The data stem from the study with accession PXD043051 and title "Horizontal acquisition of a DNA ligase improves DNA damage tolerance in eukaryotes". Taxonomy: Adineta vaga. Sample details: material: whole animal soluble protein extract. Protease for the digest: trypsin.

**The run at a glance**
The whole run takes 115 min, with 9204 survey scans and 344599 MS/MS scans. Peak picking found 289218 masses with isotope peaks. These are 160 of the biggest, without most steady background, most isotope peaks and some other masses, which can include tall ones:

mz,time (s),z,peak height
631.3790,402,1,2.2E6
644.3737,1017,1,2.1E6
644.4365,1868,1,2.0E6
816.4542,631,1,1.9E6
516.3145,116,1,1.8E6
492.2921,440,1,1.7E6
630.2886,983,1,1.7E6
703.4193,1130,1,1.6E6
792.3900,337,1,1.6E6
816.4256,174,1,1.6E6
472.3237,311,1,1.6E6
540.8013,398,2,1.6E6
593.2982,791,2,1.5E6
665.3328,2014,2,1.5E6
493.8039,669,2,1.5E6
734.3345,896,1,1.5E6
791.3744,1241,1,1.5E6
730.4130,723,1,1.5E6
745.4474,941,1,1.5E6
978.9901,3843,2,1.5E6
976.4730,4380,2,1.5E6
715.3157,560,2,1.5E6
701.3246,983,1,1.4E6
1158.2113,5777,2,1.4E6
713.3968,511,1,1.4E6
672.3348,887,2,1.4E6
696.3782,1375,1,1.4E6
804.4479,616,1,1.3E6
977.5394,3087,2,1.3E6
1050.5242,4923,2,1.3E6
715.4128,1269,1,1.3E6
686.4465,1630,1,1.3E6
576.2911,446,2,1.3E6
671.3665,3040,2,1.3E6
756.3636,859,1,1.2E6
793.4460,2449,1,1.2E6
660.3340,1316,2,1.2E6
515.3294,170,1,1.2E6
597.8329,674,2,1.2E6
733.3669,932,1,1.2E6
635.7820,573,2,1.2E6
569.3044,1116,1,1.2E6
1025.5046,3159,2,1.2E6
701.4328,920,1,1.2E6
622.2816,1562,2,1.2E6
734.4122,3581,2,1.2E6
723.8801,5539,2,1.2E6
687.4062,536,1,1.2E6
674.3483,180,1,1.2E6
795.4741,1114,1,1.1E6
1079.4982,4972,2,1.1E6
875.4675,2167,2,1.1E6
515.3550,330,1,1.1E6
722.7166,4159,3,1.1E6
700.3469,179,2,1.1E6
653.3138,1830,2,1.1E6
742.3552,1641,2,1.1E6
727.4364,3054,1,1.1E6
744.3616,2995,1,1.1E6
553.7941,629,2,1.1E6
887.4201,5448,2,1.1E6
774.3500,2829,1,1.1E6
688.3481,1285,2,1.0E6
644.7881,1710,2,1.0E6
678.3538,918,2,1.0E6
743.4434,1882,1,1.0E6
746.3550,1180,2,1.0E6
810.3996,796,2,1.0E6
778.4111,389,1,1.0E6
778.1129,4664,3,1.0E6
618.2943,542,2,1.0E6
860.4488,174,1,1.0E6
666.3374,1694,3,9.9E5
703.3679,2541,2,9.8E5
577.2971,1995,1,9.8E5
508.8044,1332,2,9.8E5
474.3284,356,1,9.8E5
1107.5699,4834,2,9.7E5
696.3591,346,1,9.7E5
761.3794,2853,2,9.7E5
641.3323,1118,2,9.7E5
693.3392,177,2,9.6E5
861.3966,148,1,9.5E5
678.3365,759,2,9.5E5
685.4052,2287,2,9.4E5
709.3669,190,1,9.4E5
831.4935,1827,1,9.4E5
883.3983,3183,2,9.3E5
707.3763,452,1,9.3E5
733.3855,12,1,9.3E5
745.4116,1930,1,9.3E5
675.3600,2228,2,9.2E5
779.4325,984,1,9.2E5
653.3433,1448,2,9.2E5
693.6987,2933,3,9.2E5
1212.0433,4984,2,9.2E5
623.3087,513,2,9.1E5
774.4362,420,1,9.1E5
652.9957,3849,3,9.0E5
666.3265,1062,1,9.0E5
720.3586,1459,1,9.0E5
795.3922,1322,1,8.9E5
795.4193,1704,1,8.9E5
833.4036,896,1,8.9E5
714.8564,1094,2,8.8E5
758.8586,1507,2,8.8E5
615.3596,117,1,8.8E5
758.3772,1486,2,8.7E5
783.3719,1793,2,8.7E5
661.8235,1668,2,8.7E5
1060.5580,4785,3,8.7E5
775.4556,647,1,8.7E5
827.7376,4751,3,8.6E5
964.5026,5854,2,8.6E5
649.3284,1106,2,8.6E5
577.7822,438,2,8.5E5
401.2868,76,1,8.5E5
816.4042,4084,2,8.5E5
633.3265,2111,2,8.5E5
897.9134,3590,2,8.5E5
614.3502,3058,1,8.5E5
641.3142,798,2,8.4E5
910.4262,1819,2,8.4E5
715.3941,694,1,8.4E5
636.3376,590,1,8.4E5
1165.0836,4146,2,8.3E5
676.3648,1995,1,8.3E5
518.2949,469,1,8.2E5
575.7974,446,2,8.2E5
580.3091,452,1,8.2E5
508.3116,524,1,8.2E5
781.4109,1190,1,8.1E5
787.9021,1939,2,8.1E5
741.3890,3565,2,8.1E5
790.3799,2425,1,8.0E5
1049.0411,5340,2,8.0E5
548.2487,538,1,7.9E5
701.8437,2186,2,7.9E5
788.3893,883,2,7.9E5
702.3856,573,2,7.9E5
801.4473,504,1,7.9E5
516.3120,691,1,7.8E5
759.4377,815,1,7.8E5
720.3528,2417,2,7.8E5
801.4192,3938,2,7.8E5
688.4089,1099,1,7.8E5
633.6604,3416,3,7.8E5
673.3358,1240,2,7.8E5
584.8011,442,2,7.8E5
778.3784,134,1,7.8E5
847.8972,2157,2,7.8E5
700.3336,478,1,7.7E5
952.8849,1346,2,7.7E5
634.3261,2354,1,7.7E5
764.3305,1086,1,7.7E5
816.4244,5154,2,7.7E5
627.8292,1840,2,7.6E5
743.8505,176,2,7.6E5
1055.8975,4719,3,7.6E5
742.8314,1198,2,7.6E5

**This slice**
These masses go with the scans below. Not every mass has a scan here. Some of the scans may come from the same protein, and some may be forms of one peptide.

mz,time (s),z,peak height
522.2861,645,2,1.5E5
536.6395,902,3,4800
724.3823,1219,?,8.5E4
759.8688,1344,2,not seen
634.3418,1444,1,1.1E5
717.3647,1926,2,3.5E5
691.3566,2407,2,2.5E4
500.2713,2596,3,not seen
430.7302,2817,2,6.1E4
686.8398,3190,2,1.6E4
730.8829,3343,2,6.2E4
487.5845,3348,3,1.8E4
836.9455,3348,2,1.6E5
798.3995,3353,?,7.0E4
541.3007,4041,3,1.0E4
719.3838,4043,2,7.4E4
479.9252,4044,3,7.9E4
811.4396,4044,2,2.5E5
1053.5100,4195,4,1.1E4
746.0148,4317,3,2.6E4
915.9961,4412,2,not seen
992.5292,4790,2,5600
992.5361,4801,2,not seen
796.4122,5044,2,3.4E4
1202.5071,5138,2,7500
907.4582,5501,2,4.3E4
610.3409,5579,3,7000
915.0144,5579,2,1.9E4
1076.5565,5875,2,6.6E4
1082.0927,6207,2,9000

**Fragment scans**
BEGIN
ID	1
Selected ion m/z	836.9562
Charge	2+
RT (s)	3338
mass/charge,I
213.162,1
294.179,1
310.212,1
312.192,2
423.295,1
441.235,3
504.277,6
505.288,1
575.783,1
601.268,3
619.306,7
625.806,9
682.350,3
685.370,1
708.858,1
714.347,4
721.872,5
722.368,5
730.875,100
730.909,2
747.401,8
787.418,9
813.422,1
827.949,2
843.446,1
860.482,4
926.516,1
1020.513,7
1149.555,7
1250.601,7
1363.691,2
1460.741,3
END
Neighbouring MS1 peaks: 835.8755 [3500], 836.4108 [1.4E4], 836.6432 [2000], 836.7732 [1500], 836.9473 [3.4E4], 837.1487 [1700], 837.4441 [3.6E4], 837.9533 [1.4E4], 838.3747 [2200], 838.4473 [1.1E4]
Fragment annotation:
504.277  y(4)+
619.306  y(5)+ +D
747.401  y(6)+ +K
860.482  y(7)+ +L
1020.513  y(8)+ +C[+57.0215]
1149.555  y(9)+ +E
1250.601  y(10)+ +T
625.806  y(10)++
1363.691  y(11)+ +L
682.350  y(11)++
1460.741  y(12)+ +P
730.875  y(12)++
787.418  y(13)++ +L
213.162  b(2)+ +VL
310.212  b(3)+ +P
423.295  b(4)+ +L
813.422  b(7)+ +TEC[+57.0215]
685.370  b(12)++
721.872  y(12)-H2O++
722.368  y(12)-NH3++
827.949  precursor-H2O++
294.179  int. PLT-H2O
312.192  int. PLT
441.235  int. PLTE
601.268  int. PLTEC[+57.0215]
714.347  int. PLTEC[+57.0215]L
Putative peptide: VLPLTEC[+57.0215]LKDTVER, 99%
From: Phosphoglycerate mutase (EDS130_LOCUS19686, A0A814DII9, Adineta ricciae)

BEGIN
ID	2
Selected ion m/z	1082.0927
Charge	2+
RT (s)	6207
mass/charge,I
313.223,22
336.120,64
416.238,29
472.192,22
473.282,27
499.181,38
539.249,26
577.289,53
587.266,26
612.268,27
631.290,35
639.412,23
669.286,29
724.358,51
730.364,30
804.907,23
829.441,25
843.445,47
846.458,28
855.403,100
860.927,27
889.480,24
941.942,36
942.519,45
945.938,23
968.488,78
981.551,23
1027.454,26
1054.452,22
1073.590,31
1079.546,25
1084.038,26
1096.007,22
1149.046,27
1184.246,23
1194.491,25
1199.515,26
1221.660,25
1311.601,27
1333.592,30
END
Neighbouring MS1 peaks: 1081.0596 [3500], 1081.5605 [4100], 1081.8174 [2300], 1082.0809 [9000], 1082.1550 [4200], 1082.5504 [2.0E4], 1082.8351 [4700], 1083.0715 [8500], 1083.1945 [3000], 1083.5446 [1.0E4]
Fragment annotation:
1221.660  y(10)+
631.290  b(6)+
730.364  b(7)+ +V
843.445  b(8)+ +L
942.519  b(9)+ +V
1073.590  precursor-NH3++
Putative peptide: SSEVLDVLVPILYFLNDAR, 25%
From: Protein HID1 (EDS130_LOCUS27641, A0A814ZND1, Adineta ricciae), if the peptide is right

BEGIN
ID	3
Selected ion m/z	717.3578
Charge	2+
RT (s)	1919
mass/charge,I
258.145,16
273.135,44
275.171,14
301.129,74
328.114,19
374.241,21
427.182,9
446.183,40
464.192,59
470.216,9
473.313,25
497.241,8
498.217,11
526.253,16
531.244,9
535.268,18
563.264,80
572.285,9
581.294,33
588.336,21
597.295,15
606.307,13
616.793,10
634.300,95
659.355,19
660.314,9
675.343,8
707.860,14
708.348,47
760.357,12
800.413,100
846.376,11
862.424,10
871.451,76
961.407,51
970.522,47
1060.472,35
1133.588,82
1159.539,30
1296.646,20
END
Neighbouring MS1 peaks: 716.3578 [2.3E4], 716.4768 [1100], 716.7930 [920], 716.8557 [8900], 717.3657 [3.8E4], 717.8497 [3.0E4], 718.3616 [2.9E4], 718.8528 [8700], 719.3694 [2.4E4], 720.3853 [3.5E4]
Fragment annotation:
275.171  y(2)+ +QK
374.241  y(3)+ +V
473.313  y(4)+ +V
588.336  y(5)+ +D
800.413  y(7)+ +PD
871.451  y(8)+ +A
970.522  y(9)+ +V
1133.588  y(10)+ +Y
1296.646  y(11)+ +Y
301.129  b(2)+ +HY
464.192  b(3)+ +Y
563.264  b(4)+ +V
634.300  b(5)+ +A
846.376  b(7)+ +PD
961.407  b(8)+ +D
1060.472  b(9)+ +V
1159.539  b(10)+ +V
258.145  y(2)-NH3+
446.183  b(3)-H2O+
273.135  a(2)+
535.268  a(4)+
606.307  a(5)+
708.348  precursor-H2O++
328.114  int. PDD
427.182  int. PDDV
497.241  int. YYVA
526.253  int. PDDVV
Putative peptide: HYYVAPDDVVQK, 99%
From: Phosphoglycerate mutase (EDS130_LOCUS19686, A0A814DII9, Adineta ricciae)

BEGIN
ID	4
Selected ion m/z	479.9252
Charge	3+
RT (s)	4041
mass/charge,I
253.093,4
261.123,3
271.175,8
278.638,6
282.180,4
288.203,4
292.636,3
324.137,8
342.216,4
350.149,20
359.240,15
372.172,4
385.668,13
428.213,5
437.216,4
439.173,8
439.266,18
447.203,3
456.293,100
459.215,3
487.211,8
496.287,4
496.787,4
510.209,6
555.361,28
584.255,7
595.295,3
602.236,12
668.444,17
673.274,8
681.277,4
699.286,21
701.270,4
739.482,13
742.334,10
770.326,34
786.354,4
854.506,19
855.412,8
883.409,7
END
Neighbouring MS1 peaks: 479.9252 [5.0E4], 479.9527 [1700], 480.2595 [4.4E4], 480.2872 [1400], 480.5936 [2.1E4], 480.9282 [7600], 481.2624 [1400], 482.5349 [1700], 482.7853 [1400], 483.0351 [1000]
Fragment annotation:
288.203  y(2)+ +IR
359.240  y(3)+ +A
456.293  y(4)+ +P
555.361  y(5)+ +V
668.444  y(6)+ +I
739.482  y(7)+ +A
854.506  y(8)+ +D
496.287  y(9)++ +H
261.123  b(2)+ +PY
447.203  b(3)+ +W
584.255  b(4)+ +H
292.636  b(4)++
699.286  b(5)+ +D
350.149  b(5)++
770.326  b(6)+ +A
385.668  b(6)++
883.409  b(7)+ +I
271.175  y(2)-NH3+
342.216  y(3)-NH3+
439.266  y(4)-NH3+
681.277  b(5)-H2O+
742.334  a(6)+
855.412  a(7)+
253.093  int. HD
282.180  int. PAI
437.216  int. HDAI
439.173  int. WHD
487.211  int. YWH
510.209  int. WHDA
602.236  int. YWHD
496.787  y(9)++ iso1
Putative peptide: PYWHDAIVPAIR, 99%
From: Phosphoglycerate mutase (EDS130_LOCUS19686, A0A814DII9, Adineta ricciae)

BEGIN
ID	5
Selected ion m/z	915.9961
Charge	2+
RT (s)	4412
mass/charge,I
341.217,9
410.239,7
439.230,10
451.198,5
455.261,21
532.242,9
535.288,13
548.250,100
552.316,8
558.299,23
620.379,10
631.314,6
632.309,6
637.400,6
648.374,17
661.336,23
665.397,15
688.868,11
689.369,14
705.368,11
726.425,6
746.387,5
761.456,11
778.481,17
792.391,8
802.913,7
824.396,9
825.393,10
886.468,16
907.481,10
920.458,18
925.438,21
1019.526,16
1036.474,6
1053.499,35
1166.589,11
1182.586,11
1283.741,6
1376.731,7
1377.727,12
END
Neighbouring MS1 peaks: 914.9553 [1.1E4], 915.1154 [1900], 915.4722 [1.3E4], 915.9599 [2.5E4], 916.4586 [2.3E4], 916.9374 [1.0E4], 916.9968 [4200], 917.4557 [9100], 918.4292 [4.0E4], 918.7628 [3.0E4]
Fragment annotation:
451.198  y(4)+
548.250  y(5)+ +P
661.336  y(6)+ +L
824.396  y(7)+ +Y
925.438  y(8)+ +T
1053.499  y(9)+ +Q
1166.589  y(10)+ +I
1376.731  y(12)+ +PL
688.868  y(12)++
802.913  y(14)++ +NN
341.217  b(3)+ +LLN
455.261  b(4)+ +N
552.316  b(5)+ +P
665.397  b(6)+ +L
778.481  b(7)+ +I
1283.741  b(11)+
1036.474  y(9)-NH3+
535.288  b(5)-NH3+
648.374  b(6)-NH3+
761.456  b(7)-NH3+
637.400  a(6)+
907.481  precursor-NH3++
439.230  int. LNNP
689.369  y(12)++ iso1
825.393  y(7)+ iso1
1377.727  y(12)+ iso1
Putative peptide: LLNNPLIQTYLPGSC[+57.0215]K, 99%
From: Protein HID1 (EDS130_LOCUS27641, A0A814ZND1, Adineta ricciae)

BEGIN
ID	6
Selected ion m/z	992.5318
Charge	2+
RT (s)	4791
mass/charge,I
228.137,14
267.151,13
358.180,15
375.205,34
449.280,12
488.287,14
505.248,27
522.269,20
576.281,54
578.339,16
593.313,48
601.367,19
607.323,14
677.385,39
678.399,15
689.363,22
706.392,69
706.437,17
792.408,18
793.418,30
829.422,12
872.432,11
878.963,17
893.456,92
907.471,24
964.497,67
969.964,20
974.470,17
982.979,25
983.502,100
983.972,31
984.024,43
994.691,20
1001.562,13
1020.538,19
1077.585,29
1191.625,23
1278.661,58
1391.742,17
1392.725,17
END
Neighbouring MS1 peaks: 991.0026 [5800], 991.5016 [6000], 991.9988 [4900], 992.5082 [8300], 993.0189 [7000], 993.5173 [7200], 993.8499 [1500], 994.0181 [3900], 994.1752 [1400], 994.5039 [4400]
Fragment annotation:
677.385  y(6)+
792.408  y(7)+ +D
893.456  y(8)+ +T
964.497  y(9)+ +A
1077.585  y(10)+ +L
1191.625  y(11)+ +N
1278.661  y(12)+ +S
1391.742  y(13)+ +L
878.963  y(16)++ +FFA
228.137  b(2)+ +QV
375.205  b(3)+ +F
522.269  b(4)+ +F
593.313  b(5)+ +A
706.392  b(6)+ +L
793.418  b(7)+ +S
907.471  b(8)+ +N
1020.538  b(9)+ +L
358.180  b(3)-NH3+
505.248  b(4)-NH3+
576.281  b(5)-NH3+
689.363  b(6)-NH3+
678.399  a(6)+
983.502  precursor-H2O++
984.024  precursor-NH3++
Putative peptide: QVFFALSNLATDTQTISK, 99%
From: Protein HID1 (EDS130_LOCUS27641, A0A814ZND1, Adineta ricciae)

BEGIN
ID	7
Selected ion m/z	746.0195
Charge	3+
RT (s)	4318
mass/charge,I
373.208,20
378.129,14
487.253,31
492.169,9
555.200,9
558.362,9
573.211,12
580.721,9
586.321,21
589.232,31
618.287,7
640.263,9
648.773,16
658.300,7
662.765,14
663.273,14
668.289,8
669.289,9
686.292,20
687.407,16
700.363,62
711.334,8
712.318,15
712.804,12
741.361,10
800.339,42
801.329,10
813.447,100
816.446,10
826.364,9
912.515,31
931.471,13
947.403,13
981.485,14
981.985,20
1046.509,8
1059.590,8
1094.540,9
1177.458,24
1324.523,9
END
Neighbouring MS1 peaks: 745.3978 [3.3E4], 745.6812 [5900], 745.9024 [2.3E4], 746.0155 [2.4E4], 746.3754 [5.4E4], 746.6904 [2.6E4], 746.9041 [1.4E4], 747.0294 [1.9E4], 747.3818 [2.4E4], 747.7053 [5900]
Fragment annotation: no assignments
Putative peptide: no reliable match

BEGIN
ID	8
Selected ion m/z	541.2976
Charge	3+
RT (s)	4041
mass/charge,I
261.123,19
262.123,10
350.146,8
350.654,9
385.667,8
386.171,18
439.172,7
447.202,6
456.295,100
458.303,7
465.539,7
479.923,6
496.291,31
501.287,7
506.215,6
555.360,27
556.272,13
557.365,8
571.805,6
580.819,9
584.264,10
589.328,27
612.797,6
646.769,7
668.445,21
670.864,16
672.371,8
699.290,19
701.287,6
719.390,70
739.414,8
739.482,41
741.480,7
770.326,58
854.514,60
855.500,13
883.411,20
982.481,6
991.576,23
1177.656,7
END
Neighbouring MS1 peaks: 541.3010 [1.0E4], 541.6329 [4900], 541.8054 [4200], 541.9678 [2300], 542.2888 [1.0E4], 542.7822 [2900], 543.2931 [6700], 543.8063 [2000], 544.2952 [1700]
Relative to scan 4, this peptide measures about 184.12 Da heavier. Shared peaks include that scan's y(4)+, y(5)+, y(6)+, y(7)+, y(8)+ and y(9)++. Moved by the same mass: that scan's b(5)+ to 883.411 (b(7)+ here).
Fragment annotation:
456.295  y(4)+
555.360  y(5)+ +V
668.445  y(6)+ +I
739.482  y(7)+ +A
854.514  y(8)+ +D
991.576  y(9)+ +H
496.291  y(9)++
1177.656  y(10)+ +W
589.328  y(10)++
670.864  y(11)++ +Y
719.390  y(12)++ +P
883.411  b(7)+
580.819  y(10)-NH3++
261.123  int. PY
439.172  int. WHD
447.202  int. PYW
584.264  int. PYWH
699.290  int. PYWHD
770.326  int. PYWHDA
Putative peptide: ALPYWHDAIVPAIR, 99%
From: Phosphoglycerate mutase (EDS130_LOCUS19686, A0A814DII9, Adineta ricciae)

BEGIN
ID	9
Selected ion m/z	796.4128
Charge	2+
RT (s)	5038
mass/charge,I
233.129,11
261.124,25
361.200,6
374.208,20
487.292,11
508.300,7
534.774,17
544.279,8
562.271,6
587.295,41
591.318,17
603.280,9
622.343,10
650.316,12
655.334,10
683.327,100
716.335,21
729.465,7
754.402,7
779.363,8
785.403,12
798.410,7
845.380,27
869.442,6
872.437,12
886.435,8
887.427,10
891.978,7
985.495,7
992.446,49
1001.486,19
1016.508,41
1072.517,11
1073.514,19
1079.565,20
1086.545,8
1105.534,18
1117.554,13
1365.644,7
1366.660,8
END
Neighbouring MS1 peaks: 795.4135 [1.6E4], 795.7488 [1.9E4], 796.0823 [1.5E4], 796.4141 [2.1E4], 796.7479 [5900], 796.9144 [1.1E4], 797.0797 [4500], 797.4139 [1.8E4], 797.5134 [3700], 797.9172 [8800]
Fragment annotation:
361.200  y(2)+ +WR
587.295  y(4)+ +PE
716.335  y(5)+ +E
845.380  y(6)+ +E
992.446  y(7)+ +F
1105.534  y(8)+ +I
1365.644  y(10)+ +PY
683.327  y(10)++
487.292  b(4)+
233.129  int. PY-CO
261.124  int. PY
374.208  int. LPY
650.316  int. PYIFE
779.363  int. PYIFEE
Putative peptide: LLPYIFEEPEWR, 99%
From: Protein HID1 (EDS130_LOCUS27641, A0A814ZND1, Adineta ricciae)
Likely co-fragmented peptide: TPEQFPSVVTLLAESYNPHVR [z=3] - y(4)+ 508.300, b(5)+ 603.280, y(5)+ 622.343, y(6)+ 785.403, y(7)+ 872.437, b(8)+ 886.435, b(9)+ 985.495, y(8)+ 1001.486, y(9)+ 1072.517, b(10)+ 1086.545

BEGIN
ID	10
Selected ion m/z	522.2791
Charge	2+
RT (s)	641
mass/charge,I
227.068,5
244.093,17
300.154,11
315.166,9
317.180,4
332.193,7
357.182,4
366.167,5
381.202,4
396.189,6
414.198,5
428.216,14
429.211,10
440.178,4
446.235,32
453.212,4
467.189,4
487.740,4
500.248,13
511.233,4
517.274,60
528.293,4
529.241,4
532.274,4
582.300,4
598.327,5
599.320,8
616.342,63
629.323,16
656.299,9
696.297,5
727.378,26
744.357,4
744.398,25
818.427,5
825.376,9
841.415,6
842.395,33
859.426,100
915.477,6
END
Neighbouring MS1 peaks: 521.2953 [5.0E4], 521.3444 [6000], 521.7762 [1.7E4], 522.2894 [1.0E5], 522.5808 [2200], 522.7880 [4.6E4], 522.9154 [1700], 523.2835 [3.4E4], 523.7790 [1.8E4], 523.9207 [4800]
Fragment annotation:
332.193  y(3)+ +QGK
446.235  y(4)+ +N
517.274  y(5)+ +A
616.342  y(6)+ +V
744.398  y(7)+ +Q
859.426  y(8)+ +D
300.154  b(3)+ +AID
428.216  b(4)+ +Q
315.166  y(3)-NH3+
429.211  y(4)-NH3+
500.248  y(5)-NH3+
599.320  y(6)-NH3+
727.378  y(7)-NH3+
841.415  y(8)-H2O+
842.395  y(8)-NH3+
244.093  int. DQ
414.198  int. DQVA
Putative peptide: AIDQVANQGK, 99%
From: Phosphoglycerate mutase (EDS130_LOCUS19686, A0A814DII9, Adineta ricciae)

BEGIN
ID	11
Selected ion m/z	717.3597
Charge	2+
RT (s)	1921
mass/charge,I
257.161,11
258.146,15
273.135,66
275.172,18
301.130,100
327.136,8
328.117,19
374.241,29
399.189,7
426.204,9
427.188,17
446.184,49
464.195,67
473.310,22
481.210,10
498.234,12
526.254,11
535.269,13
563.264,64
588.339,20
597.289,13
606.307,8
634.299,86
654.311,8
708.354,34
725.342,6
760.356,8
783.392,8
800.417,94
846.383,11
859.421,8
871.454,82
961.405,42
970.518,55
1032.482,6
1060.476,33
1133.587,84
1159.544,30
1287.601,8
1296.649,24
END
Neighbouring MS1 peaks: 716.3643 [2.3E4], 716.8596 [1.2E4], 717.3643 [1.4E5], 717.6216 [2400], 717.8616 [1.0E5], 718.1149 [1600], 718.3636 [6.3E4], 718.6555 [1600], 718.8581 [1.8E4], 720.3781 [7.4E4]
The same precursor as scan 3 and at about the same time. Recurring here: that scan's y(3)+, y(4)+, y(5)+, y(7)+, y(8)+, y(9)+, y(10)+ and y(11)+.
Fragment annotation:
275.172  y(2)+ +QK
374.241  y(3)+ +V
473.310  y(4)+ +V
588.339  y(5)+ +D
800.417  y(7)+ +PD
871.454  y(8)+ +A
970.518  y(9)+ +V
1133.587  y(10)+ +Y
1296.649  y(11)+ +Y
301.130  b(2)+ +HY
464.195  b(3)+ +Y
563.264  b(4)+ +V
634.299  b(5)+ +A
846.383  b(7)+ +PD
961.405  b(8)+ +D
481.210  b(8)++
1060.476  b(9)+ +V
1159.544  b(10)+ +V
1287.601  b(11)+ +Q
257.161  y(2)-H2O+
258.146  y(2)-NH3+
783.392  y(7)-NH3+
446.184  b(3)-H2O+
273.135  a(2)+
535.269  a(4)+
606.307  a(5)+
1032.482  a(9)+
708.354  precursor-H2O++
327.136  int. YY
328.117  int. PDD
426.204  int. YYV
526.254  int. PDDVV
654.311  int. PDDVVQ
Putative peptide: HYYVAPDDVVQK, 99%
From: Phosphoglycerate mutase (EDS130_LOCUS19686, A0A814DII9, Adineta ricciae)

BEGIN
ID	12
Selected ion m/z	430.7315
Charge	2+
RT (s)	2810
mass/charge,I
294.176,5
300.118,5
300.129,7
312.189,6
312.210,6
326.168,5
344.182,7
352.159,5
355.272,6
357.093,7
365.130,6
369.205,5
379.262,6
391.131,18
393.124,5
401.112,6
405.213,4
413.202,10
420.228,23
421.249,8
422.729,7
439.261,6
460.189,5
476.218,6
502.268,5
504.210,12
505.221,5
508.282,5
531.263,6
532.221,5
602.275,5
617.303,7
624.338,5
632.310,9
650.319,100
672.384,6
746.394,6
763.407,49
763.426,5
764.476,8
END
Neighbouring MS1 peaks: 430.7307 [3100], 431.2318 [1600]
Fragment annotation:
420.228  y(3)+ +C[+57.0215]LK
650.319  y(5)+ +TE
763.407  y(6)+ +L
312.189  b(3)+ +PLT
531.263  y(4)-H2O+
632.310  y(5)-H2O+
294.176  b(3)-H2O+
344.182  int. LTE
391.131  int. TEC[+57.0215]
504.210  int. LTEC[+57.0215]
Putative peptide: PLTEC[+57.0215]LK, 90%
From: Phosphoglycerate mutase (EDS130_LOCUS19686, A0A814DII9, Adineta ricciae)

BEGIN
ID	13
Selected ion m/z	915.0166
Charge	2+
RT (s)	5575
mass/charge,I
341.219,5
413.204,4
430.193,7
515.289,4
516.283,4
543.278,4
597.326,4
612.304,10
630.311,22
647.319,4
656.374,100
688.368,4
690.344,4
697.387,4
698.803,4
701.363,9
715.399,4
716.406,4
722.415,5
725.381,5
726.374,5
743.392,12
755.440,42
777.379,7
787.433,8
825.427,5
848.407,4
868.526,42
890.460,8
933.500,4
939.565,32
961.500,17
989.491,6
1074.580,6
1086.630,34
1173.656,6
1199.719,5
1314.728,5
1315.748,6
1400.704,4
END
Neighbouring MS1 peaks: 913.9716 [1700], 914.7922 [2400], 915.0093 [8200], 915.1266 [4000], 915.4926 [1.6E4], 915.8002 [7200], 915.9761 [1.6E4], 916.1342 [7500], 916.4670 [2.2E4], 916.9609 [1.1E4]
Fragment annotation:
656.374  y(6)+
755.440  y(7)+ +V
868.526  y(8)+ +L
939.565  y(9)+ +A
1086.630  y(10)+ +F
1199.719  y(11)+ +I
1314.728  y(12)+ +D
515.289  b(5)+
630.311  b(6)+ +D
743.392  b(7)+ +I
890.460  b(8)+ +F
961.500  b(9)+ +A
1074.580  b(10)+ +L
1173.656  b(11)+ +V
612.304  b(6)-H2O+
725.381  b(7)-H2O+
726.374  b(7)-NH3+
715.399  a(7)+
933.500  a(9)+
430.193  int. SVQD
Putative peptide: ISSVQDIFALVPAAEIR, 90%
From: Protein HID1 (EDS130_LOCUS27641, A0A814ZND1, Adineta ricciae)

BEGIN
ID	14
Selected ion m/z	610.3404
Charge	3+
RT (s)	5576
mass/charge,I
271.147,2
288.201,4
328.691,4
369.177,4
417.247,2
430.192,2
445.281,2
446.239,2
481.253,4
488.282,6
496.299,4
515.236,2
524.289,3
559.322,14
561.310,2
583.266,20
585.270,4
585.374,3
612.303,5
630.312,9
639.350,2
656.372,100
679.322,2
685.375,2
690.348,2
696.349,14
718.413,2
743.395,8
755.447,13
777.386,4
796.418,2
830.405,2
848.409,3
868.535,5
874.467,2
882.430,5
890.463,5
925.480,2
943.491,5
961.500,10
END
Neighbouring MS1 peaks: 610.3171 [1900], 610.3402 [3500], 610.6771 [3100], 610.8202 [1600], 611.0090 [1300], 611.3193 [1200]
Same neutral mass as scan 13, in a different charge state and at about the same time. Recurring here: that scan's b(6)+, b(7)+, b(8)+, b(9)+, y(6)+, y(7)+ and y(8)+.
Fragment annotation:
288.201  y(2)+ +IR
417.247  y(3)+ +E
488.282  y(4)+ +A
559.322  y(5)+ +A
656.372  y(6)+ +P
328.691  y(6)++
755.447  y(7)+ +V
868.535  y(8)+ +L
630.312  b(6)+
743.395  b(7)+ +I
890.463  b(8)+ +F
961.500  b(9)+ +A
639.350  y(6)-NH3+
612.303  b(6)-H2O+
943.491  b(9)-H2O+
369.177  int. PAAE
430.192  int. SVQD
445.281  int. IFAL
Putative peptide: ISSVQDIFALVPAAEIR, 99%
From: Protein HID1 (EDS130_LOCUS27641, A0A814ZND1, Adineta ricciae)

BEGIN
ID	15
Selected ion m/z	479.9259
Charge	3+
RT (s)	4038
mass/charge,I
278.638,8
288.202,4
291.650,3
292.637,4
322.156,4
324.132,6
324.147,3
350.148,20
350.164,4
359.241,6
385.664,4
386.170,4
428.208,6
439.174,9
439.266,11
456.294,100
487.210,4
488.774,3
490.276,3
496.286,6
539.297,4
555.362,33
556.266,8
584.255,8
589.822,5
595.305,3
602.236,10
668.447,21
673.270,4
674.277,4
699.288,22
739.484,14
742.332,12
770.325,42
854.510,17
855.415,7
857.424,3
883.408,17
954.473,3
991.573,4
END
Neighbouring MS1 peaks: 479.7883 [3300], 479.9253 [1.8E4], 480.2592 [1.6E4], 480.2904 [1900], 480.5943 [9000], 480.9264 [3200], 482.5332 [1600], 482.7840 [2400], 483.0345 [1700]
The same precursor as scan 4 and at about the same time. Recurring here: scan 4's y(2)+, y(3)+, y(4)+, y(5)+, y(6)+, y(7)+, y(8)+ and y(9)++.
Fragment annotation:
288.202  y(2)+ +IR
359.241  y(3)+ +A
456.294  y(4)+ +P
555.362  y(5)+ +V
668.447  y(6)+ +I
739.484  y(7)+ +A
854.510  y(8)+ +D
991.573  y(9)+ +H
496.286  y(9)++
584.255  b(4)+
292.637  b(4)++
699.288  b(5)+ +D
350.148  b(5)++
770.325  b(6)+ +A
385.664  b(6)++
883.408  b(7)+ +I
439.266  y(4)-NH3+
556.266  a(4)+
742.332  a(6)+
855.415  a(7)+
324.132  int. HDA
324.147  int. WH
439.174  int. WHD
487.210  int. YWH
602.236  int. YWHD
Putative peptide: PYWHDAIVPAIR, 99%
From: Phosphoglycerate mutase (EDS130_LOCUS19686, A0A814DII9, Adineta ricciae)

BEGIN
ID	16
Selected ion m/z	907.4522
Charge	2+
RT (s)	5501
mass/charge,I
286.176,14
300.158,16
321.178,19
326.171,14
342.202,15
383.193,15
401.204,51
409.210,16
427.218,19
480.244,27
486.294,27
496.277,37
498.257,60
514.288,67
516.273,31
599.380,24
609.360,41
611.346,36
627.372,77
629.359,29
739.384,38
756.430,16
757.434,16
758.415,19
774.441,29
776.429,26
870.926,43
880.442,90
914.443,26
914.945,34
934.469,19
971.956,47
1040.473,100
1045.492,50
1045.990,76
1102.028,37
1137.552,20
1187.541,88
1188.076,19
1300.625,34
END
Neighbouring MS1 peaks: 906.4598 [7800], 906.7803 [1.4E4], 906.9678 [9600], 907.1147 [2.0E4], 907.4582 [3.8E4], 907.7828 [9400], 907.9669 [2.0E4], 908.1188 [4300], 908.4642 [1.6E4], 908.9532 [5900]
Fragment annotation:
321.178  y(3)+ +SSK
880.442  y(8)+
1040.473  y(9)+ +C[+57.0215]
1187.541  y(10)+ +F
1300.625  y(11)+ +L
286.176  b(3)+ +TLA
401.204  b(4)+ +D
514.288  b(5)+ +L
627.372  b(6)+ +L
774.441  b(7)+ +F
934.469  b(8)+ +C[+57.0215]
383.193  b(4)-H2O+
496.277  b(5)-H2O+
609.360  b(6)-H2O+
756.430  b(7)-H2O+
486.294  a(5)+
599.380  a(6)+
342.202  int. DLL
Putative peptide: TLADLLFC[+57.0215]PDFTVSSK, 90%
From: Protein HID1 (EDS130_LOCUS27641, A0A814ZND1, Adineta ricciae)

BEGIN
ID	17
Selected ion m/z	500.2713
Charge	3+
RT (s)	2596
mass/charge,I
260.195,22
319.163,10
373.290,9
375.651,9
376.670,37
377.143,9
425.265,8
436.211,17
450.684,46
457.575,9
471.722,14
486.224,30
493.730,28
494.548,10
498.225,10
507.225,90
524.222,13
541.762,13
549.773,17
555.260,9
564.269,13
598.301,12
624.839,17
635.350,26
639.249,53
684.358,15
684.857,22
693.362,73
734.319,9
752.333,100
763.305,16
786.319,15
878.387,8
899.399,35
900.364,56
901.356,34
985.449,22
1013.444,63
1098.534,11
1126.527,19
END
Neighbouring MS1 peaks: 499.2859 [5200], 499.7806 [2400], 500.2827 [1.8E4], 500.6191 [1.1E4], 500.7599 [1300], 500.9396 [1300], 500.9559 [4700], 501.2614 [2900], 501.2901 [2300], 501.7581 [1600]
Fragment annotation:
260.195  y(2)+ +LK
624.839  y(10)++
693.362  y(11)++ +H
752.333  b(6)+
376.670  b(6)++
899.399  b(7)+ +F
1013.444  b(8)+ +N
507.225  b(8)++
1126.527  b(9)+ +I
684.358  y(11)-H2O++
734.319  b(6)-H2O+
498.225  b(8)-H2O++
555.260  b(9)-NH3++
985.449  a(8)+
1098.534  a(9)+
377.143  int. DFN
524.222  int. HRDD
684.857  y(11)-H2O++ iso1
Putative peptide: IHRDDDFNILLK, 99%
From: a variant or close relative of Protein HID1 (EDS130_LOCUS27641, A0A814ZND1, Adineta ricciae)

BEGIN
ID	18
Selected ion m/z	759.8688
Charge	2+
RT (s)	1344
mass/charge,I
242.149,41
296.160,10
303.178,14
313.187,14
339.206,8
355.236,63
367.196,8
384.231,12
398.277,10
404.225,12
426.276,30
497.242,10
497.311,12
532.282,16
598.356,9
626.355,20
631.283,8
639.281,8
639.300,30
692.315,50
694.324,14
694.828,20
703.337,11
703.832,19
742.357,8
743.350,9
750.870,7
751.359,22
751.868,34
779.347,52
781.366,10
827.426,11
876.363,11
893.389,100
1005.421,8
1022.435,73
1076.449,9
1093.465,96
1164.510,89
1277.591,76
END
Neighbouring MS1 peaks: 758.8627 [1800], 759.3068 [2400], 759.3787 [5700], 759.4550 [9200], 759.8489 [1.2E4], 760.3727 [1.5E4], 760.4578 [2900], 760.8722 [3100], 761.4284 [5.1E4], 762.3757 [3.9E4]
Fragment annotation:
532.282  y(4)+
692.315  y(5)+ +C[+57.0215]
779.347  y(6)+ +S
893.389  y(7)+ +N
1022.435  y(8)+ +E
1093.465  y(9)+ +A
1164.510  y(10)+ +A
1277.591  y(11)+ +L
639.300  y(11)++
703.337  y(12)++ +Q
242.149  b(2)+ +LQ
355.236  b(3)+ +L
426.276  b(4)+ +A
497.311  b(5)+ +A
626.355  b(6)+ +E
827.426  b(8)+ +NS
876.363  y(7)-NH3+
1005.421  y(8)-NH3+
1076.449  y(9)-NH3+
694.324  y(12)-H2O++
694.828  y(12)-NH3++
750.870  precursor-H2O++
751.359  precursor-NH3++
Putative peptide: LQLAAENSC[+57.0215]HT[-18.0106]HR, 85%
From: a variant or close relative of Protein HID1 (EDS130_LOCUS27641, A0A814ZND1, Adineta ricciae)

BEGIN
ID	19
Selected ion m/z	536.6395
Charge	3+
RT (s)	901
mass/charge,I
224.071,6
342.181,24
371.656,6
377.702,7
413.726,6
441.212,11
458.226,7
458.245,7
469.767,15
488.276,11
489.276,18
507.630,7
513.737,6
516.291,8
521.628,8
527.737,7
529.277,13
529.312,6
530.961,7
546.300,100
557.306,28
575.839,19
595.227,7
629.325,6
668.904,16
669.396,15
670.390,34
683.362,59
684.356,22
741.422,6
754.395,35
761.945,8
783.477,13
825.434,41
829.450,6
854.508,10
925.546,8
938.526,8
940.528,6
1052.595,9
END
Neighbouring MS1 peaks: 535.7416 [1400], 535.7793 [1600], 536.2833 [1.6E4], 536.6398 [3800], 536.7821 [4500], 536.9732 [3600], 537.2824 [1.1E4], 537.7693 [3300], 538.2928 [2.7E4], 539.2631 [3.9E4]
Fragment annotation:
489.276  y(4)+
546.300  y(5)+ +G
683.362  y(6)+ +H
342.181  y(6)++
754.395  y(7)+ +A
377.702  y(7)++
825.434  y(8)+ +A
938.526  y(9)+ +I
469.767  y(9)++
575.839  y(11)++ +VL
507.630  y(14)+++ +GQK[+57.0215]
458.245  b(4)+
557.306  b(5)+ +V
670.390  b(6)+ +L
783.477  b(7)+ +I
854.508  b(8)+ +A
925.546  b(9)+ +A
529.277  y(5)-NH3+
441.212  b(4)-NH3+
529.312  a(5)+
530.961  precursor-NH3+++
Putative peptide: SGQK[+57.0215]VLIAAHGNSLR, 65%
From: Phosphoglycerate mutase (EDS130_LOCUS19686, A0A814DII9, Adineta ricciae), if the peptide is right

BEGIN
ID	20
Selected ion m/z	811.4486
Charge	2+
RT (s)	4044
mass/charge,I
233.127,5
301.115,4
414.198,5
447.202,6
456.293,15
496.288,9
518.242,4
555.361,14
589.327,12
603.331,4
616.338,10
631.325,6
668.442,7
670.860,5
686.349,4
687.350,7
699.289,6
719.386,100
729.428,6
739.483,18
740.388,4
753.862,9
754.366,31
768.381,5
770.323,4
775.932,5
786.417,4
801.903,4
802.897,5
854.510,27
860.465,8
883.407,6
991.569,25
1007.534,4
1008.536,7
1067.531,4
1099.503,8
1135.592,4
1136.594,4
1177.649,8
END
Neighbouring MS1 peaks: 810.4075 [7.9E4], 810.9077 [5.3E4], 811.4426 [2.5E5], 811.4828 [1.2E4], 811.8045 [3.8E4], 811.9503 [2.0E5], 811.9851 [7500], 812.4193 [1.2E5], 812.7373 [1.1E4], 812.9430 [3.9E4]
Same neutral mass as scan 8, at another charge and at about the same time. Recurring here: scan 8's y(7)+, y(8)+, y(9)+, y(9)++, y(10)+, y(10)++, y(11)++ and y(12)++.
Fragment annotation:
456.293  y(4)+
555.361  y(5)+ +V
668.442  y(6)+ +I
739.483  y(7)+ +A
854.510  y(8)+ +D
991.569  y(9)+ +H
496.288  y(9)++
1177.649  y(10)+ +W
589.327  y(10)++
670.860  y(11)++ +Y
719.386  y(12)++ +P
775.932  y(13)++ +L
631.325  b(5)+
768.381  b(6)+ +H
883.407  b(7)+ +D
1067.531  b(9)+ +AI
603.331  a(5)+
740.388  a(6)+
447.202  int. PYW
699.289  int. PYWHD
770.323  int. PYWHDA
Putative peptide: ALPYWHDAIVPAIR, 99%
From: Phosphoglycerate mutase (EDS130_LOCUS19686, A0A814DII9, Adineta ricciae)
Likely co-fragmented peptide: IPNC[+57.0215]QFMIELAQR [z=2] - y(5)+ 616.338, y(6)+ 729.428, y(7)+ 860.465, y(8)+ 1007.534, y(9)+ 1135.592

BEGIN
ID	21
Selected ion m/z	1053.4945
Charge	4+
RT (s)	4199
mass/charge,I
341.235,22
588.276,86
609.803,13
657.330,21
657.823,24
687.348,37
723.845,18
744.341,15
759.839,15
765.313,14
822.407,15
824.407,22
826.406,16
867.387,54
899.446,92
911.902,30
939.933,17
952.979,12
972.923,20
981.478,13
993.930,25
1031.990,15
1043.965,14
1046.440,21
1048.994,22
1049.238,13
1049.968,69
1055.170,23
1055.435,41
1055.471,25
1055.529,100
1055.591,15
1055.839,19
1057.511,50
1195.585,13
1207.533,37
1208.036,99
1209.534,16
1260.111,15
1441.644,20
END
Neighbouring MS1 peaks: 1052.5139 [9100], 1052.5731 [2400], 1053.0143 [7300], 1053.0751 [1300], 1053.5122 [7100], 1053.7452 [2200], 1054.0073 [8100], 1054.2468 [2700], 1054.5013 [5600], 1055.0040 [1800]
Fragment annotation:
588.276  y(5)+
687.348  y(6)+ +V
824.407  y(7)+ +H
899.446  y(17)++
867.387  b(8)+
609.803  b(11)++ +IHT
723.845  b(13)++ +ID
911.902  b(16)++ +SC[+57.0215]E
1049.968  b(18)++ +YI
1207.533  b(20)++ +WE
657.330  b(12)-H2O++
657.823  b(12)-NH3++
1048.994  precursor-H2O++++
1049.238  precursor-NH3++++
1208.036  b(20)++ iso1
Putative peptide: KGPENPEDIHTIDSC[+57.0215]EYIWESGVGFSQPTIHVPSNDR, 90%
From: a variant or close relative of Protein HID1 (EDS130_LOCUS27641, A0A814ZND1, Adineta ricciae)

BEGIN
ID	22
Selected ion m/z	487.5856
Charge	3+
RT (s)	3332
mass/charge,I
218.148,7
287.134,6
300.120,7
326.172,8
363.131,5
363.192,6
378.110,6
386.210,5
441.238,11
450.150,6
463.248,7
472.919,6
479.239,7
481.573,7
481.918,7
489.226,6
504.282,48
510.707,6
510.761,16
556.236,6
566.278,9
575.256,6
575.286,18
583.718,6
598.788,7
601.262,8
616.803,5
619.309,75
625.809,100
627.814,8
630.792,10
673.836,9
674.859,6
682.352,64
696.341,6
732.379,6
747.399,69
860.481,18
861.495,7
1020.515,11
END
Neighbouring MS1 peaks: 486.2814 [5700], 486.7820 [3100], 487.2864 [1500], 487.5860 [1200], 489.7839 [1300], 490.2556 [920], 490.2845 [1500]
Relative to scan 1, this peptide measures about 212.16 Da lighter. The two peak together, so the shorter may have broken off the longer in the ion source. Recurring here: that scan's y(4)+, y(5)+, y(6)+, y(7)+, y(8)+, y(10)++ and y(11)++. Shifted by that mass: that scan's b(7)+ to 601.262 (b(5)+ here).
Fragment annotation:
504.282  y(4)+
619.309  y(5)+ +D
747.399  y(6)+ +K
860.481  y(7)+ +L
1020.515  y(8)+ +C[+57.0215]
510.761  y(8)++
575.286  y(9)++ +E
625.809  y(10)++ +T
682.352  y(11)++ +L
441.238  b(4)+
601.262  b(5)+ +C[+57.0215]
479.239  b(8)++ +LKD
287.134  y(2)-NH3+
386.210  y(3)-NH3+
566.278  y(9)-H2O++
616.803  y(10)-H2O++
673.836  y(11)-NH3++
696.341  b(6)-H2O+
481.573  precursor-H2O+++
481.918  precursor-NH3+++
Putative peptide: PLTEC[+57.0215]LKDTVER, 99%
From: Phosphoglycerate mutase (EDS130_LOCUS19686, A0A814DII9, Adineta ricciae)

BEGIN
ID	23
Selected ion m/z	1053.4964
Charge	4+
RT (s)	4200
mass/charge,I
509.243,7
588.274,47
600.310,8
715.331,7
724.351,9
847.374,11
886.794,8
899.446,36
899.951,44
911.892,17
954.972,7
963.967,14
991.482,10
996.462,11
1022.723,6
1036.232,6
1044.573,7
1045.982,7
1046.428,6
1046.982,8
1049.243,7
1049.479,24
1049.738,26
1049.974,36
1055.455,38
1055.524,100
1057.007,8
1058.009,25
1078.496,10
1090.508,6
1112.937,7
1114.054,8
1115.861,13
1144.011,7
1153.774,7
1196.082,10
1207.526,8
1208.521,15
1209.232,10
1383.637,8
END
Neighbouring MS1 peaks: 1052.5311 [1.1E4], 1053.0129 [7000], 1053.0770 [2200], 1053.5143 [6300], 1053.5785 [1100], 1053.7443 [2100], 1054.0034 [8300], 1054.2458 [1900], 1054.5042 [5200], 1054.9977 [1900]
Same precursor as scan 21 and at about the same time. Recurring here: scan 21's b(16)++, b(18)++, b(20)++, y(5)+ and y(17)++.
Fragment annotation:
588.274  y(5)+
899.446  y(17)++
963.967  y(18)++ +E
1057.007  y(19)++ +W
847.374  b(15)++
911.892  b(16)++ +E
1049.974  b(18)++ +YI
1207.526  b(20)++ +WE
954.972  y(18)-H2O++
509.243  b(5)-NH3+
715.331  b(13)-NH3++
1049.243  precursor-NH3++++
899.951  y(17)++ iso1
Putative peptide: KGPENPEDIHTIDSC[+57.0215]EYIWESGVGFSQPTIHVPSNDR, 60%
From: a variant or close relative of Protein HID1 (EDS130_LOCUS27641, A0A814ZND1, Adineta ricciae), if the peptide is right

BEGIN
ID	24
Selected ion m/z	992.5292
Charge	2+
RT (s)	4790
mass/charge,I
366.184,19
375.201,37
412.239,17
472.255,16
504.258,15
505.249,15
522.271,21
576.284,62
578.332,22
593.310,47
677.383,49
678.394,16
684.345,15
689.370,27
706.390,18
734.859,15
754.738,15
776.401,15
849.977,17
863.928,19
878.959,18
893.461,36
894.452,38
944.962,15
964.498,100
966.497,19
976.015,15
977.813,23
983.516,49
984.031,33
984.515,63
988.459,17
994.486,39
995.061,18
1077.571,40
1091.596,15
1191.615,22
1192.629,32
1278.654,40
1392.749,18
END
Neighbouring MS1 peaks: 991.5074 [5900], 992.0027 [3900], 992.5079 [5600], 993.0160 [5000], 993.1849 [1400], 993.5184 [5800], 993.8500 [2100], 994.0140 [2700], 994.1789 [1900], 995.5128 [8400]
The same precursor as scan 6 and at about the same time. The peaks in common include that scan's b(6)+, y(6)+, y(8)+, y(9)+, y(10)+, y(11)+, y(12)+ and y(16)++.
Fragment annotation:
677.383  y(6)+
893.461  y(8)+ +TD
964.498  y(9)+ +A
1077.571  y(10)+ +L
1191.615  y(11)+ +N
1278.654  y(12)+ +S
878.959  y(16)++
375.201  b(3)+ +QVF
522.271  b(4)+ +F
593.310  b(5)+ +A
706.390  b(6)+ +L
1091.596  b(10)+
1192.629  b(11)+ +T
504.258  b(4)-H2O+
505.249  b(4)-NH3+
576.284  b(5)-NH3+
689.370  b(6)-NH3+
776.401  b(7)-NH3+
678.394  a(6)+
983.516  precursor-H2O++
366.184  int. FFA
Putative peptide: QVFFALSNLATDTQTISK, 99%
From: Protein HID1 (EDS130_LOCUS27641, A0A814ZND1, Adineta ricciae)

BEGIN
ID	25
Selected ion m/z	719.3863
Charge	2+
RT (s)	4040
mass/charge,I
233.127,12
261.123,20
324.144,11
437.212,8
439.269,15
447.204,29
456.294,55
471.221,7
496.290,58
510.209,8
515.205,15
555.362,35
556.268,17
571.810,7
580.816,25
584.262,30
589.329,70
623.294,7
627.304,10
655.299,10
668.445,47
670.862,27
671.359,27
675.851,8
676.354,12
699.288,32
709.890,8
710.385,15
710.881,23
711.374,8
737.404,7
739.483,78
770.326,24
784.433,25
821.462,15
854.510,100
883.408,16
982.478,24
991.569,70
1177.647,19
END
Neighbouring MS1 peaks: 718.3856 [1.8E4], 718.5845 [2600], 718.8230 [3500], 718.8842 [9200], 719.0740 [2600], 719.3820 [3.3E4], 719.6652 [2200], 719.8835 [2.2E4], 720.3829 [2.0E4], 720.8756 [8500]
Same neutral mass as scan 15, in a different charge state and at about the same time. Recurring here: scan 15's b(7)+, y(4)+, y(5)+, y(6)+, y(7)+, y(8)+, y(9)+ and y(9)++.
Fragment annotation:
456.294  y(4)+
555.362  y(5)+ +V
668.445  y(6)+ +I
739.483  y(7)+ +A
854.510  y(8)+ +D
991.569  y(9)+ +H
496.290  y(9)++
1177.647  y(10)+ +W
589.329  y(10)++
670.862  y(11)++ +Y
261.123  b(2)+ +PY
447.204  b(3)+ +W
584.262  b(4)+ +H
699.288  b(5)+ +D
770.326  b(6)+ +A
883.408  b(7)+ +I
982.478  b(8)+ +V
439.269  y(4)-NH3+
580.816  y(10)-NH3++
233.127  a(2)+
556.268  a(4)+
710.385  precursor-H2O++
324.144  int. WH
437.212  int. HDAI
510.209  int. WHDA
671.359  y(11)++ iso1
710.881  precursor-H2O++ iso1
Putative peptide: PYWHDAIVPAIR, 99%
From: Phosphoglycerate mutase (EDS130_LOCUS19686, A0A814DII9, Adineta ricciae)

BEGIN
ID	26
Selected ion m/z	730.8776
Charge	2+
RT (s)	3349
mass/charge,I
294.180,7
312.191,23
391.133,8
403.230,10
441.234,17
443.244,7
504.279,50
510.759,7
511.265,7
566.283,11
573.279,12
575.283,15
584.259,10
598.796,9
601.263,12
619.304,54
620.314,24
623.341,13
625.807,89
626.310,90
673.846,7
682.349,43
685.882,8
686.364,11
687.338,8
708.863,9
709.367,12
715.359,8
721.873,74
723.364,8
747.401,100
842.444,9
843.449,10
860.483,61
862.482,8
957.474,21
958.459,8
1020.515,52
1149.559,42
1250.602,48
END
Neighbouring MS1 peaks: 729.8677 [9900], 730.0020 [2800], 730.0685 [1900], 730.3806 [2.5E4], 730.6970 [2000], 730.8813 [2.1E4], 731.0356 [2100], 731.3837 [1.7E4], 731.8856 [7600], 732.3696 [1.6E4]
Same neutral mass as scan 22, at another charge and at about the same time. The peaks in common include that scan's y(5)+, y(6)+, y(7)+, y(8)+, y(8)++, y(9)++, y(10)++ and y(11)++.
Fragment annotation:
403.230  y(3)+ +VER
504.279  y(4)+ +T
619.304  y(5)+ +D
747.401  y(6)+ +K
860.483  y(7)+ +L
1020.515  y(8)+ +C[+57.0215]
510.759  y(8)++
1149.559  y(9)+ +E
575.283  y(9)++
1250.602  y(10)+ +T
625.807  y(10)++
682.349  y(11)++ +L
312.191  b(3)+ +PLT
441.234  b(4)+ +E
601.263  b(5)+ +C[+57.0215]
842.444  b(7)+ +LK
957.474  b(8)+ +D
566.283  y(9)-H2O++
294.180  b(3)-H2O+
721.873  precursor-H2O++
511.265  y(8)++ iso1
626.310  y(10)++ iso1
Putative peptide: PLTEC[+57.0215]LKDTVER, 99%
From: Phosphoglycerate mutase (EDS130_LOCUS19686, A0A814DII9, Adineta ricciae)

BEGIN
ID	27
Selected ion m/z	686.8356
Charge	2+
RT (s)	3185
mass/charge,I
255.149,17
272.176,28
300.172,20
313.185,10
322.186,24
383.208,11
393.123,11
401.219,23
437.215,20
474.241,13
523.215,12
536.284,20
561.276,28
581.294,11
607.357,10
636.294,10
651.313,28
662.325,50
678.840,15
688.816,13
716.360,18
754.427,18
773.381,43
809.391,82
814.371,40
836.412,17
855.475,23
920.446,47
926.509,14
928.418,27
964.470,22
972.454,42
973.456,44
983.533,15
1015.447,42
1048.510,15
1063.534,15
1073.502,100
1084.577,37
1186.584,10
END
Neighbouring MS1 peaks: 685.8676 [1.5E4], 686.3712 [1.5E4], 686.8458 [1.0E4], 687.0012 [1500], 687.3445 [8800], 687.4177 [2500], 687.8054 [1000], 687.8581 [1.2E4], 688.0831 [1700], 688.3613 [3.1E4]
Fragment annotation:
474.241  y(4)+
561.276  y(5)+ +S
662.325  y(6)+ +T
809.391  y(7)+ +F
972.454  y(8)+ +Y
1073.502  y(9)+ +T
1186.584  y(10)+ +L
300.172  b(2)+ +WL
401.219  b(3)+ +T
383.208  b(3)-H2O+
272.176  a(2)+
973.456  y(8)+ iso1
Putative peptide: WLTYFTSGQNR, 99%
From: a variant or close relative of Protein HID1 (EDS130_LOCUS27641, A0A814ZND1, Adineta ricciae)

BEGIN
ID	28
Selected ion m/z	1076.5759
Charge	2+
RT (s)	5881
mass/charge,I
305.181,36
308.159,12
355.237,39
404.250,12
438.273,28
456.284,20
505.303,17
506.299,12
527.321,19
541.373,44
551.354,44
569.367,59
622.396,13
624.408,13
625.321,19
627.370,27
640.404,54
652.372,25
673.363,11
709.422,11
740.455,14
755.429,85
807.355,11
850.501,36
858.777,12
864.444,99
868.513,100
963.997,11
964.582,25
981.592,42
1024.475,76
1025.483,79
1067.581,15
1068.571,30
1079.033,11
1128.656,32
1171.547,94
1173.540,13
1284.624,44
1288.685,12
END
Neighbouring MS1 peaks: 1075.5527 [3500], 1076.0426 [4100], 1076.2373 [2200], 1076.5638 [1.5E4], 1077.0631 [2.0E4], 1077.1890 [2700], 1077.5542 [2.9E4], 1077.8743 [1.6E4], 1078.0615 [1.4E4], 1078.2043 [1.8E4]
Fragment annotation:
305.181  y(3)+ +ASK
404.250  y(4)+ +V
505.303  y(5)+ +T
652.372  y(6)+ +F
864.444  y(8)+ +PD
1024.475  y(9)+ +C[+57.0215]
1171.547  y(10)+ +F
1284.624  y(11)+ +L
355.237  b(3)+ +LLQ
456.284  b(4)+ +T
569.367  b(5)+ +L
640.404  b(6)+ +A
755.429  b(7)+ +D
868.513  b(8)+ +L
981.592  b(9)+ +L
1128.656  b(10)+ +F
1288.685  b(11)+ +C[+57.0215]
438.273  b(4)-H2O+
551.354  b(5)-H2O+
622.396  b(6)-H2O+
850.501  b(8)-H2O+
964.582  b(9)-NH3+
541.373  a(5)+
1067.581  precursor-H2O++
1025.483  y(9)+ iso1
Putative peptide: LLQTLADLLFC[+57.0215]PDFTVASK, 99%
From: a variant or close relative of Protein HID1 (EDS130_LOCUS27641, A0A814ZND1, Adineta ricciae)

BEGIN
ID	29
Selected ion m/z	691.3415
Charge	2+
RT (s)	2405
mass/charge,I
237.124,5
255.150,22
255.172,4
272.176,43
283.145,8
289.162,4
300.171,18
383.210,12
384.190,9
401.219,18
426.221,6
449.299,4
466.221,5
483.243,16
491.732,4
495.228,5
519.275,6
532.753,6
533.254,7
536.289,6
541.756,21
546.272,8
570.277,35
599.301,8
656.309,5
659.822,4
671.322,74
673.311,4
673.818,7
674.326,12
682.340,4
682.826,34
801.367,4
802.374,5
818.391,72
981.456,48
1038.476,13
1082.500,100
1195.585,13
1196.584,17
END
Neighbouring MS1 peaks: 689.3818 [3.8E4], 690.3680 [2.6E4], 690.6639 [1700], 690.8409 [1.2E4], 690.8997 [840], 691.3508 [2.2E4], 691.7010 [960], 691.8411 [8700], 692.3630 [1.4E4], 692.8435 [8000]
Fragment annotation:
289.162  y(2)+ +NR
426.221  y(3)+ +H
483.243  y(4)+ +G
570.277  y(5)+ +S
671.322  y(6)+ +T
818.391  y(7)+ +F
981.456  y(8)+ +Y
1082.500  y(9)+ +T
541.756  y(9)++
1195.585  y(10)+ +L
300.171  b(2)+ +WL
401.219  b(3)+ +T
466.221  y(4)-NH3+
801.367  y(7)-NH3+
532.753  y(9)-H2O++
383.210  b(3)-H2O+
546.272  b(4)-H2O+
272.176  a(2)+
682.826  precursor-NH3++
533.254  y(9)-H2O++ iso1
1196.584  y(10)+ iso1
Putative peptide: WLTYFTSGHNR, 99%
From: Protein HID1 (EDS130_LOCUS27641, A0A814ZND1, Adineta ricciae)

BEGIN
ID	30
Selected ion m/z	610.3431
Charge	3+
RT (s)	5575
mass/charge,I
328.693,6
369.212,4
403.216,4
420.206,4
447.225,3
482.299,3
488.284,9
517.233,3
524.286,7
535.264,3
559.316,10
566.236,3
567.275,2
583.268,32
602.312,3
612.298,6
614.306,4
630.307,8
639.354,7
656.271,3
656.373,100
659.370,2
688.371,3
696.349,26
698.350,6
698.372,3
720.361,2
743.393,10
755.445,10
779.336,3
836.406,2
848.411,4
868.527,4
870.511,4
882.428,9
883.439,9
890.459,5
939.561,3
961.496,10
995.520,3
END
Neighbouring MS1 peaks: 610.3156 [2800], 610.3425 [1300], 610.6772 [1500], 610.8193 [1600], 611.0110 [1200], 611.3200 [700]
Same precursor as scan 14 and at about the same time. Recurring here: scan 14's b(8)+, b(9)+, y(4)+, y(5)+, y(6)+, y(6)++, y(7)+ and y(8)+.
Fragment annotation:
488.284  y(4)+
559.316  y(5)+ +A
656.373  y(6)+ +P
328.693  y(6)++
755.445  y(7)+ +V
868.527  y(8)+ +L
939.561  y(9)+ +A
630.307  b(6)+
743.393  b(7)+ +I
890.459  b(8)+ +F
961.496  b(9)+ +A
639.354  y(6)-NH3+
369.212  b(4)-H2O+
612.298  b(6)-H2O+
602.312  a(6)+
447.225  int. DIFA
Putative peptide: ISSVQDIFALVPAAEIR, 99%
From: Protein HID1 (EDS130_LOCUS27641, A0A814ZND1, Adineta ricciae)

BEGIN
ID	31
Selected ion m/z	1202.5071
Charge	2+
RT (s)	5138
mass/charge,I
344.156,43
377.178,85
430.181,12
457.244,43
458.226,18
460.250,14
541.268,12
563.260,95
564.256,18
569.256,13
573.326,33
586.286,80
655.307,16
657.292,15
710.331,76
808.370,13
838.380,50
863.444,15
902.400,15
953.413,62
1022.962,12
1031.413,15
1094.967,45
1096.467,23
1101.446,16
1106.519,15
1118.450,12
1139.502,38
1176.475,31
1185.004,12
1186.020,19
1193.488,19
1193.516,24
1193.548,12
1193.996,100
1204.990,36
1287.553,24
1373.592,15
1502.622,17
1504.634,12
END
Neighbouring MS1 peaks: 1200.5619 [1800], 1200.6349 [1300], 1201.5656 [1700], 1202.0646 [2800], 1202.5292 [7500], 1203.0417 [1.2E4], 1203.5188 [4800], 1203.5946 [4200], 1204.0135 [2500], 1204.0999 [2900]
Fragment annotation:
563.260  y(4)+
710.331  y(5)+ +F
838.380  y(6)+ +Q
953.413  y(7)+ +D
1139.502  y(8)+ +W
1373.592  y(10)+ +SF
1502.622  y(11)+ +E
1094.967  y(17)++
344.156  b(3)+ +SQQ
457.244  b(4)+ +I
586.286  b(5)+ +E
902.400  b(8)+ +SND
1031.413  b(9)+ +E
1118.450  b(10)+ +S
569.256  b(5)-NH3+
655.307  b(6)-H2O+
1101.446  b(10)-NH3+
1193.488  precursor-H2O++
1193.996  precursor-NH3++
458.226  int. QIES
Putative peptide: SQQIESNDESFWDQFWS[+27.9949]DK, 85%
From: Protein HID1 (EDS130_LOCUS27641, A0A814ZND1, Adineta ricciae)

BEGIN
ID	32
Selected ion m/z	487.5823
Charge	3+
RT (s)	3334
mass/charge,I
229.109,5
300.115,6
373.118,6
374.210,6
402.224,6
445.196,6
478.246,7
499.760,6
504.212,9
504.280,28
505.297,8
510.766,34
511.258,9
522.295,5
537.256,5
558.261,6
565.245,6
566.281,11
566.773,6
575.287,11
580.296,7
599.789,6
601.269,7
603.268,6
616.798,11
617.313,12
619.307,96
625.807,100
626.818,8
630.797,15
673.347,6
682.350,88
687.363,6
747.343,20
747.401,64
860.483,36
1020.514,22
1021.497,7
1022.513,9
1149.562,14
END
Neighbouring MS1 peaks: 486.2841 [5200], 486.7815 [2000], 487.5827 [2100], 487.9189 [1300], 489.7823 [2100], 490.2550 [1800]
The same precursor as scan 22 and at about the same time. Shared peaks include that scan's y(5)+, y(6)+, y(7)+, y(8)+, y(8)++, y(9)++, y(10)++ and y(11)++.
Fragment annotation:
504.280  y(4)+
619.307  y(5)+ +D
747.401  y(6)+ +K
374.210  y(6)++
860.483  y(7)+ +L
1020.514  y(8)+ +C[+57.0215]
510.766  y(8)++
1149.562  y(9)+ +E
575.287  y(9)++
625.807  y(10)++ +T
682.350  y(11)++ +L
601.269  b(5)+
566.281  y(9)-H2O++
566.773  y(9)-NH3++
616.798  y(10)-H2O++
673.347  y(11)-H2O++
445.196  int. DTVE
504.212  int. LTEC[+57.0215]
Putative peptide: PLTEC[+57.0215]LKDTVER, 99%
From: Phosphoglycerate mutase (EDS130_LOCUS19686, A0A814DII9, Adineta ricciae)

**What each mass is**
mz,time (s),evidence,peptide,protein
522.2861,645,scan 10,AIDQVANQGK,Phosphoglycerate mutase (A0A814DII9)
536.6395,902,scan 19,SGQK[+57.0215]VLIAAHGNSLR (uncertain),"Phosphoglycerate mutase (A0A814DII9), if the peptide is right"
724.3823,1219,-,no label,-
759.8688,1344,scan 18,LQLAAENSC[+57.0215]HT[-18.0106]HR,a variant or close relative of Protein HID1 (A0A814ZND1)
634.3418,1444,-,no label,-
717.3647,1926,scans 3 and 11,HYYVAPDDVVQK,Phosphoglycerate mutase (A0A814DII9)
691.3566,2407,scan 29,WLTYFTSGHNR,Protein HID1 (A0A814ZND1)
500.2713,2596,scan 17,IHRDDDFNILLK,a variant or close relative of Protein HID1 (A0A814ZND1)
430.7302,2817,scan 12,PLTEC[+57.0215]LK,Phosphoglycerate mutase (A0A814DII9)
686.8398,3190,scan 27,WLTYFTSGQNR,a variant or close relative of Protein HID1 (A0A814ZND1)
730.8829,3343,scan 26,PLTEC[+57.0215]LKDTVER,Phosphoglycerate mutase (A0A814DII9)
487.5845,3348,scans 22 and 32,PLTEC[+57.0215]LKDTVER,Phosphoglycerate mutase (A0A814DII9)
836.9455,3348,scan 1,VLPLTEC[+57.0215]LKDTVER,Phosphoglycerate mutase (A0A814DII9)
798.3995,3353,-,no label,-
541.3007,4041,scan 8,ALPYWHDAIVPAIR,Phosphoglycerate mutase (A0A814DII9)
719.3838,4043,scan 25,PYWHDAIVPAIR,Phosphoglycerate mutase (A0A814DII9)
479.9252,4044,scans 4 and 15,PYWHDAIVPAIR,Phosphoglycerate mutase (A0A814DII9)
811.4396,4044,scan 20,ALPYWHDAIVPAIR,Phosphoglycerate mutase (A0A814DII9)
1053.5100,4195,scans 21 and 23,KGPENPEDIHTIDSC[+57.0215]EYIWESGVGFSQPTIHVPSNDR,a variant or close relative of Protein HID1 (A0A814ZND1)
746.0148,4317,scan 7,no label,-
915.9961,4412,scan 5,LLNNPLIQTYLPGSC[+57.0215]K,Protein HID1 (A0A814ZND1)
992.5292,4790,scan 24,QVFFALSNLATDTQTISK,Protein HID1 (A0A814ZND1)
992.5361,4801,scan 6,QVFFALSNLATDTQTISK,Protein HID1 (A0A814ZND1)
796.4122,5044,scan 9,LLPYIFEEPEWR,Protein HID1 (A0A814ZND1)
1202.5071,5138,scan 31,SQQIESNDESFWDQFWS[+27.9949]DK,Protein HID1 (A0A814ZND1)
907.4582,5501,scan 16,TLADLLFC[+57.0215]PDFTVSSK,Protein HID1 (A0A814ZND1)
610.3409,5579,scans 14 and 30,ISSVQDIFALVPAAEIR,Protein HID1 (A0A814ZND1)
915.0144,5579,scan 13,ISSVQDIFALVPAAEIR,Protein HID1 (A0A814ZND1)
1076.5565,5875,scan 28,LLQTLADLLFC[+57.0215]PDFTVASK,a variant or close relative of Protein HID1 (A0A814ZND1)
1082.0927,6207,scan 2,SSEVLDVLVPILYFLNDAR (only a guess),"Protein HID1 (A0A814ZND1), if the peptide is right"

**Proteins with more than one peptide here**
- Scans 1, 3, 4, 8, 10, 11, 12, 15, 20, 22, 25, 26 and 32: 7 peptides of Phosphoglycerate mutase (EDS130_LOCUS19686, A0A814DII9, Adineta ricciae). These scans cover residues 147-174 and 227-248 of its 251 residues. Scan 19 may belong here too.
- Scans 5, 6, 9, 13, 14, 16, 17, 18, 21, 24, 27, 28, 29, 30 and 31: 12 peptides of Protein HID1 (EDS130_LOCUS27641, A0A814ZND1, Adineta ricciae) or of its close relatives. Scans 2 and 23 may belong here too.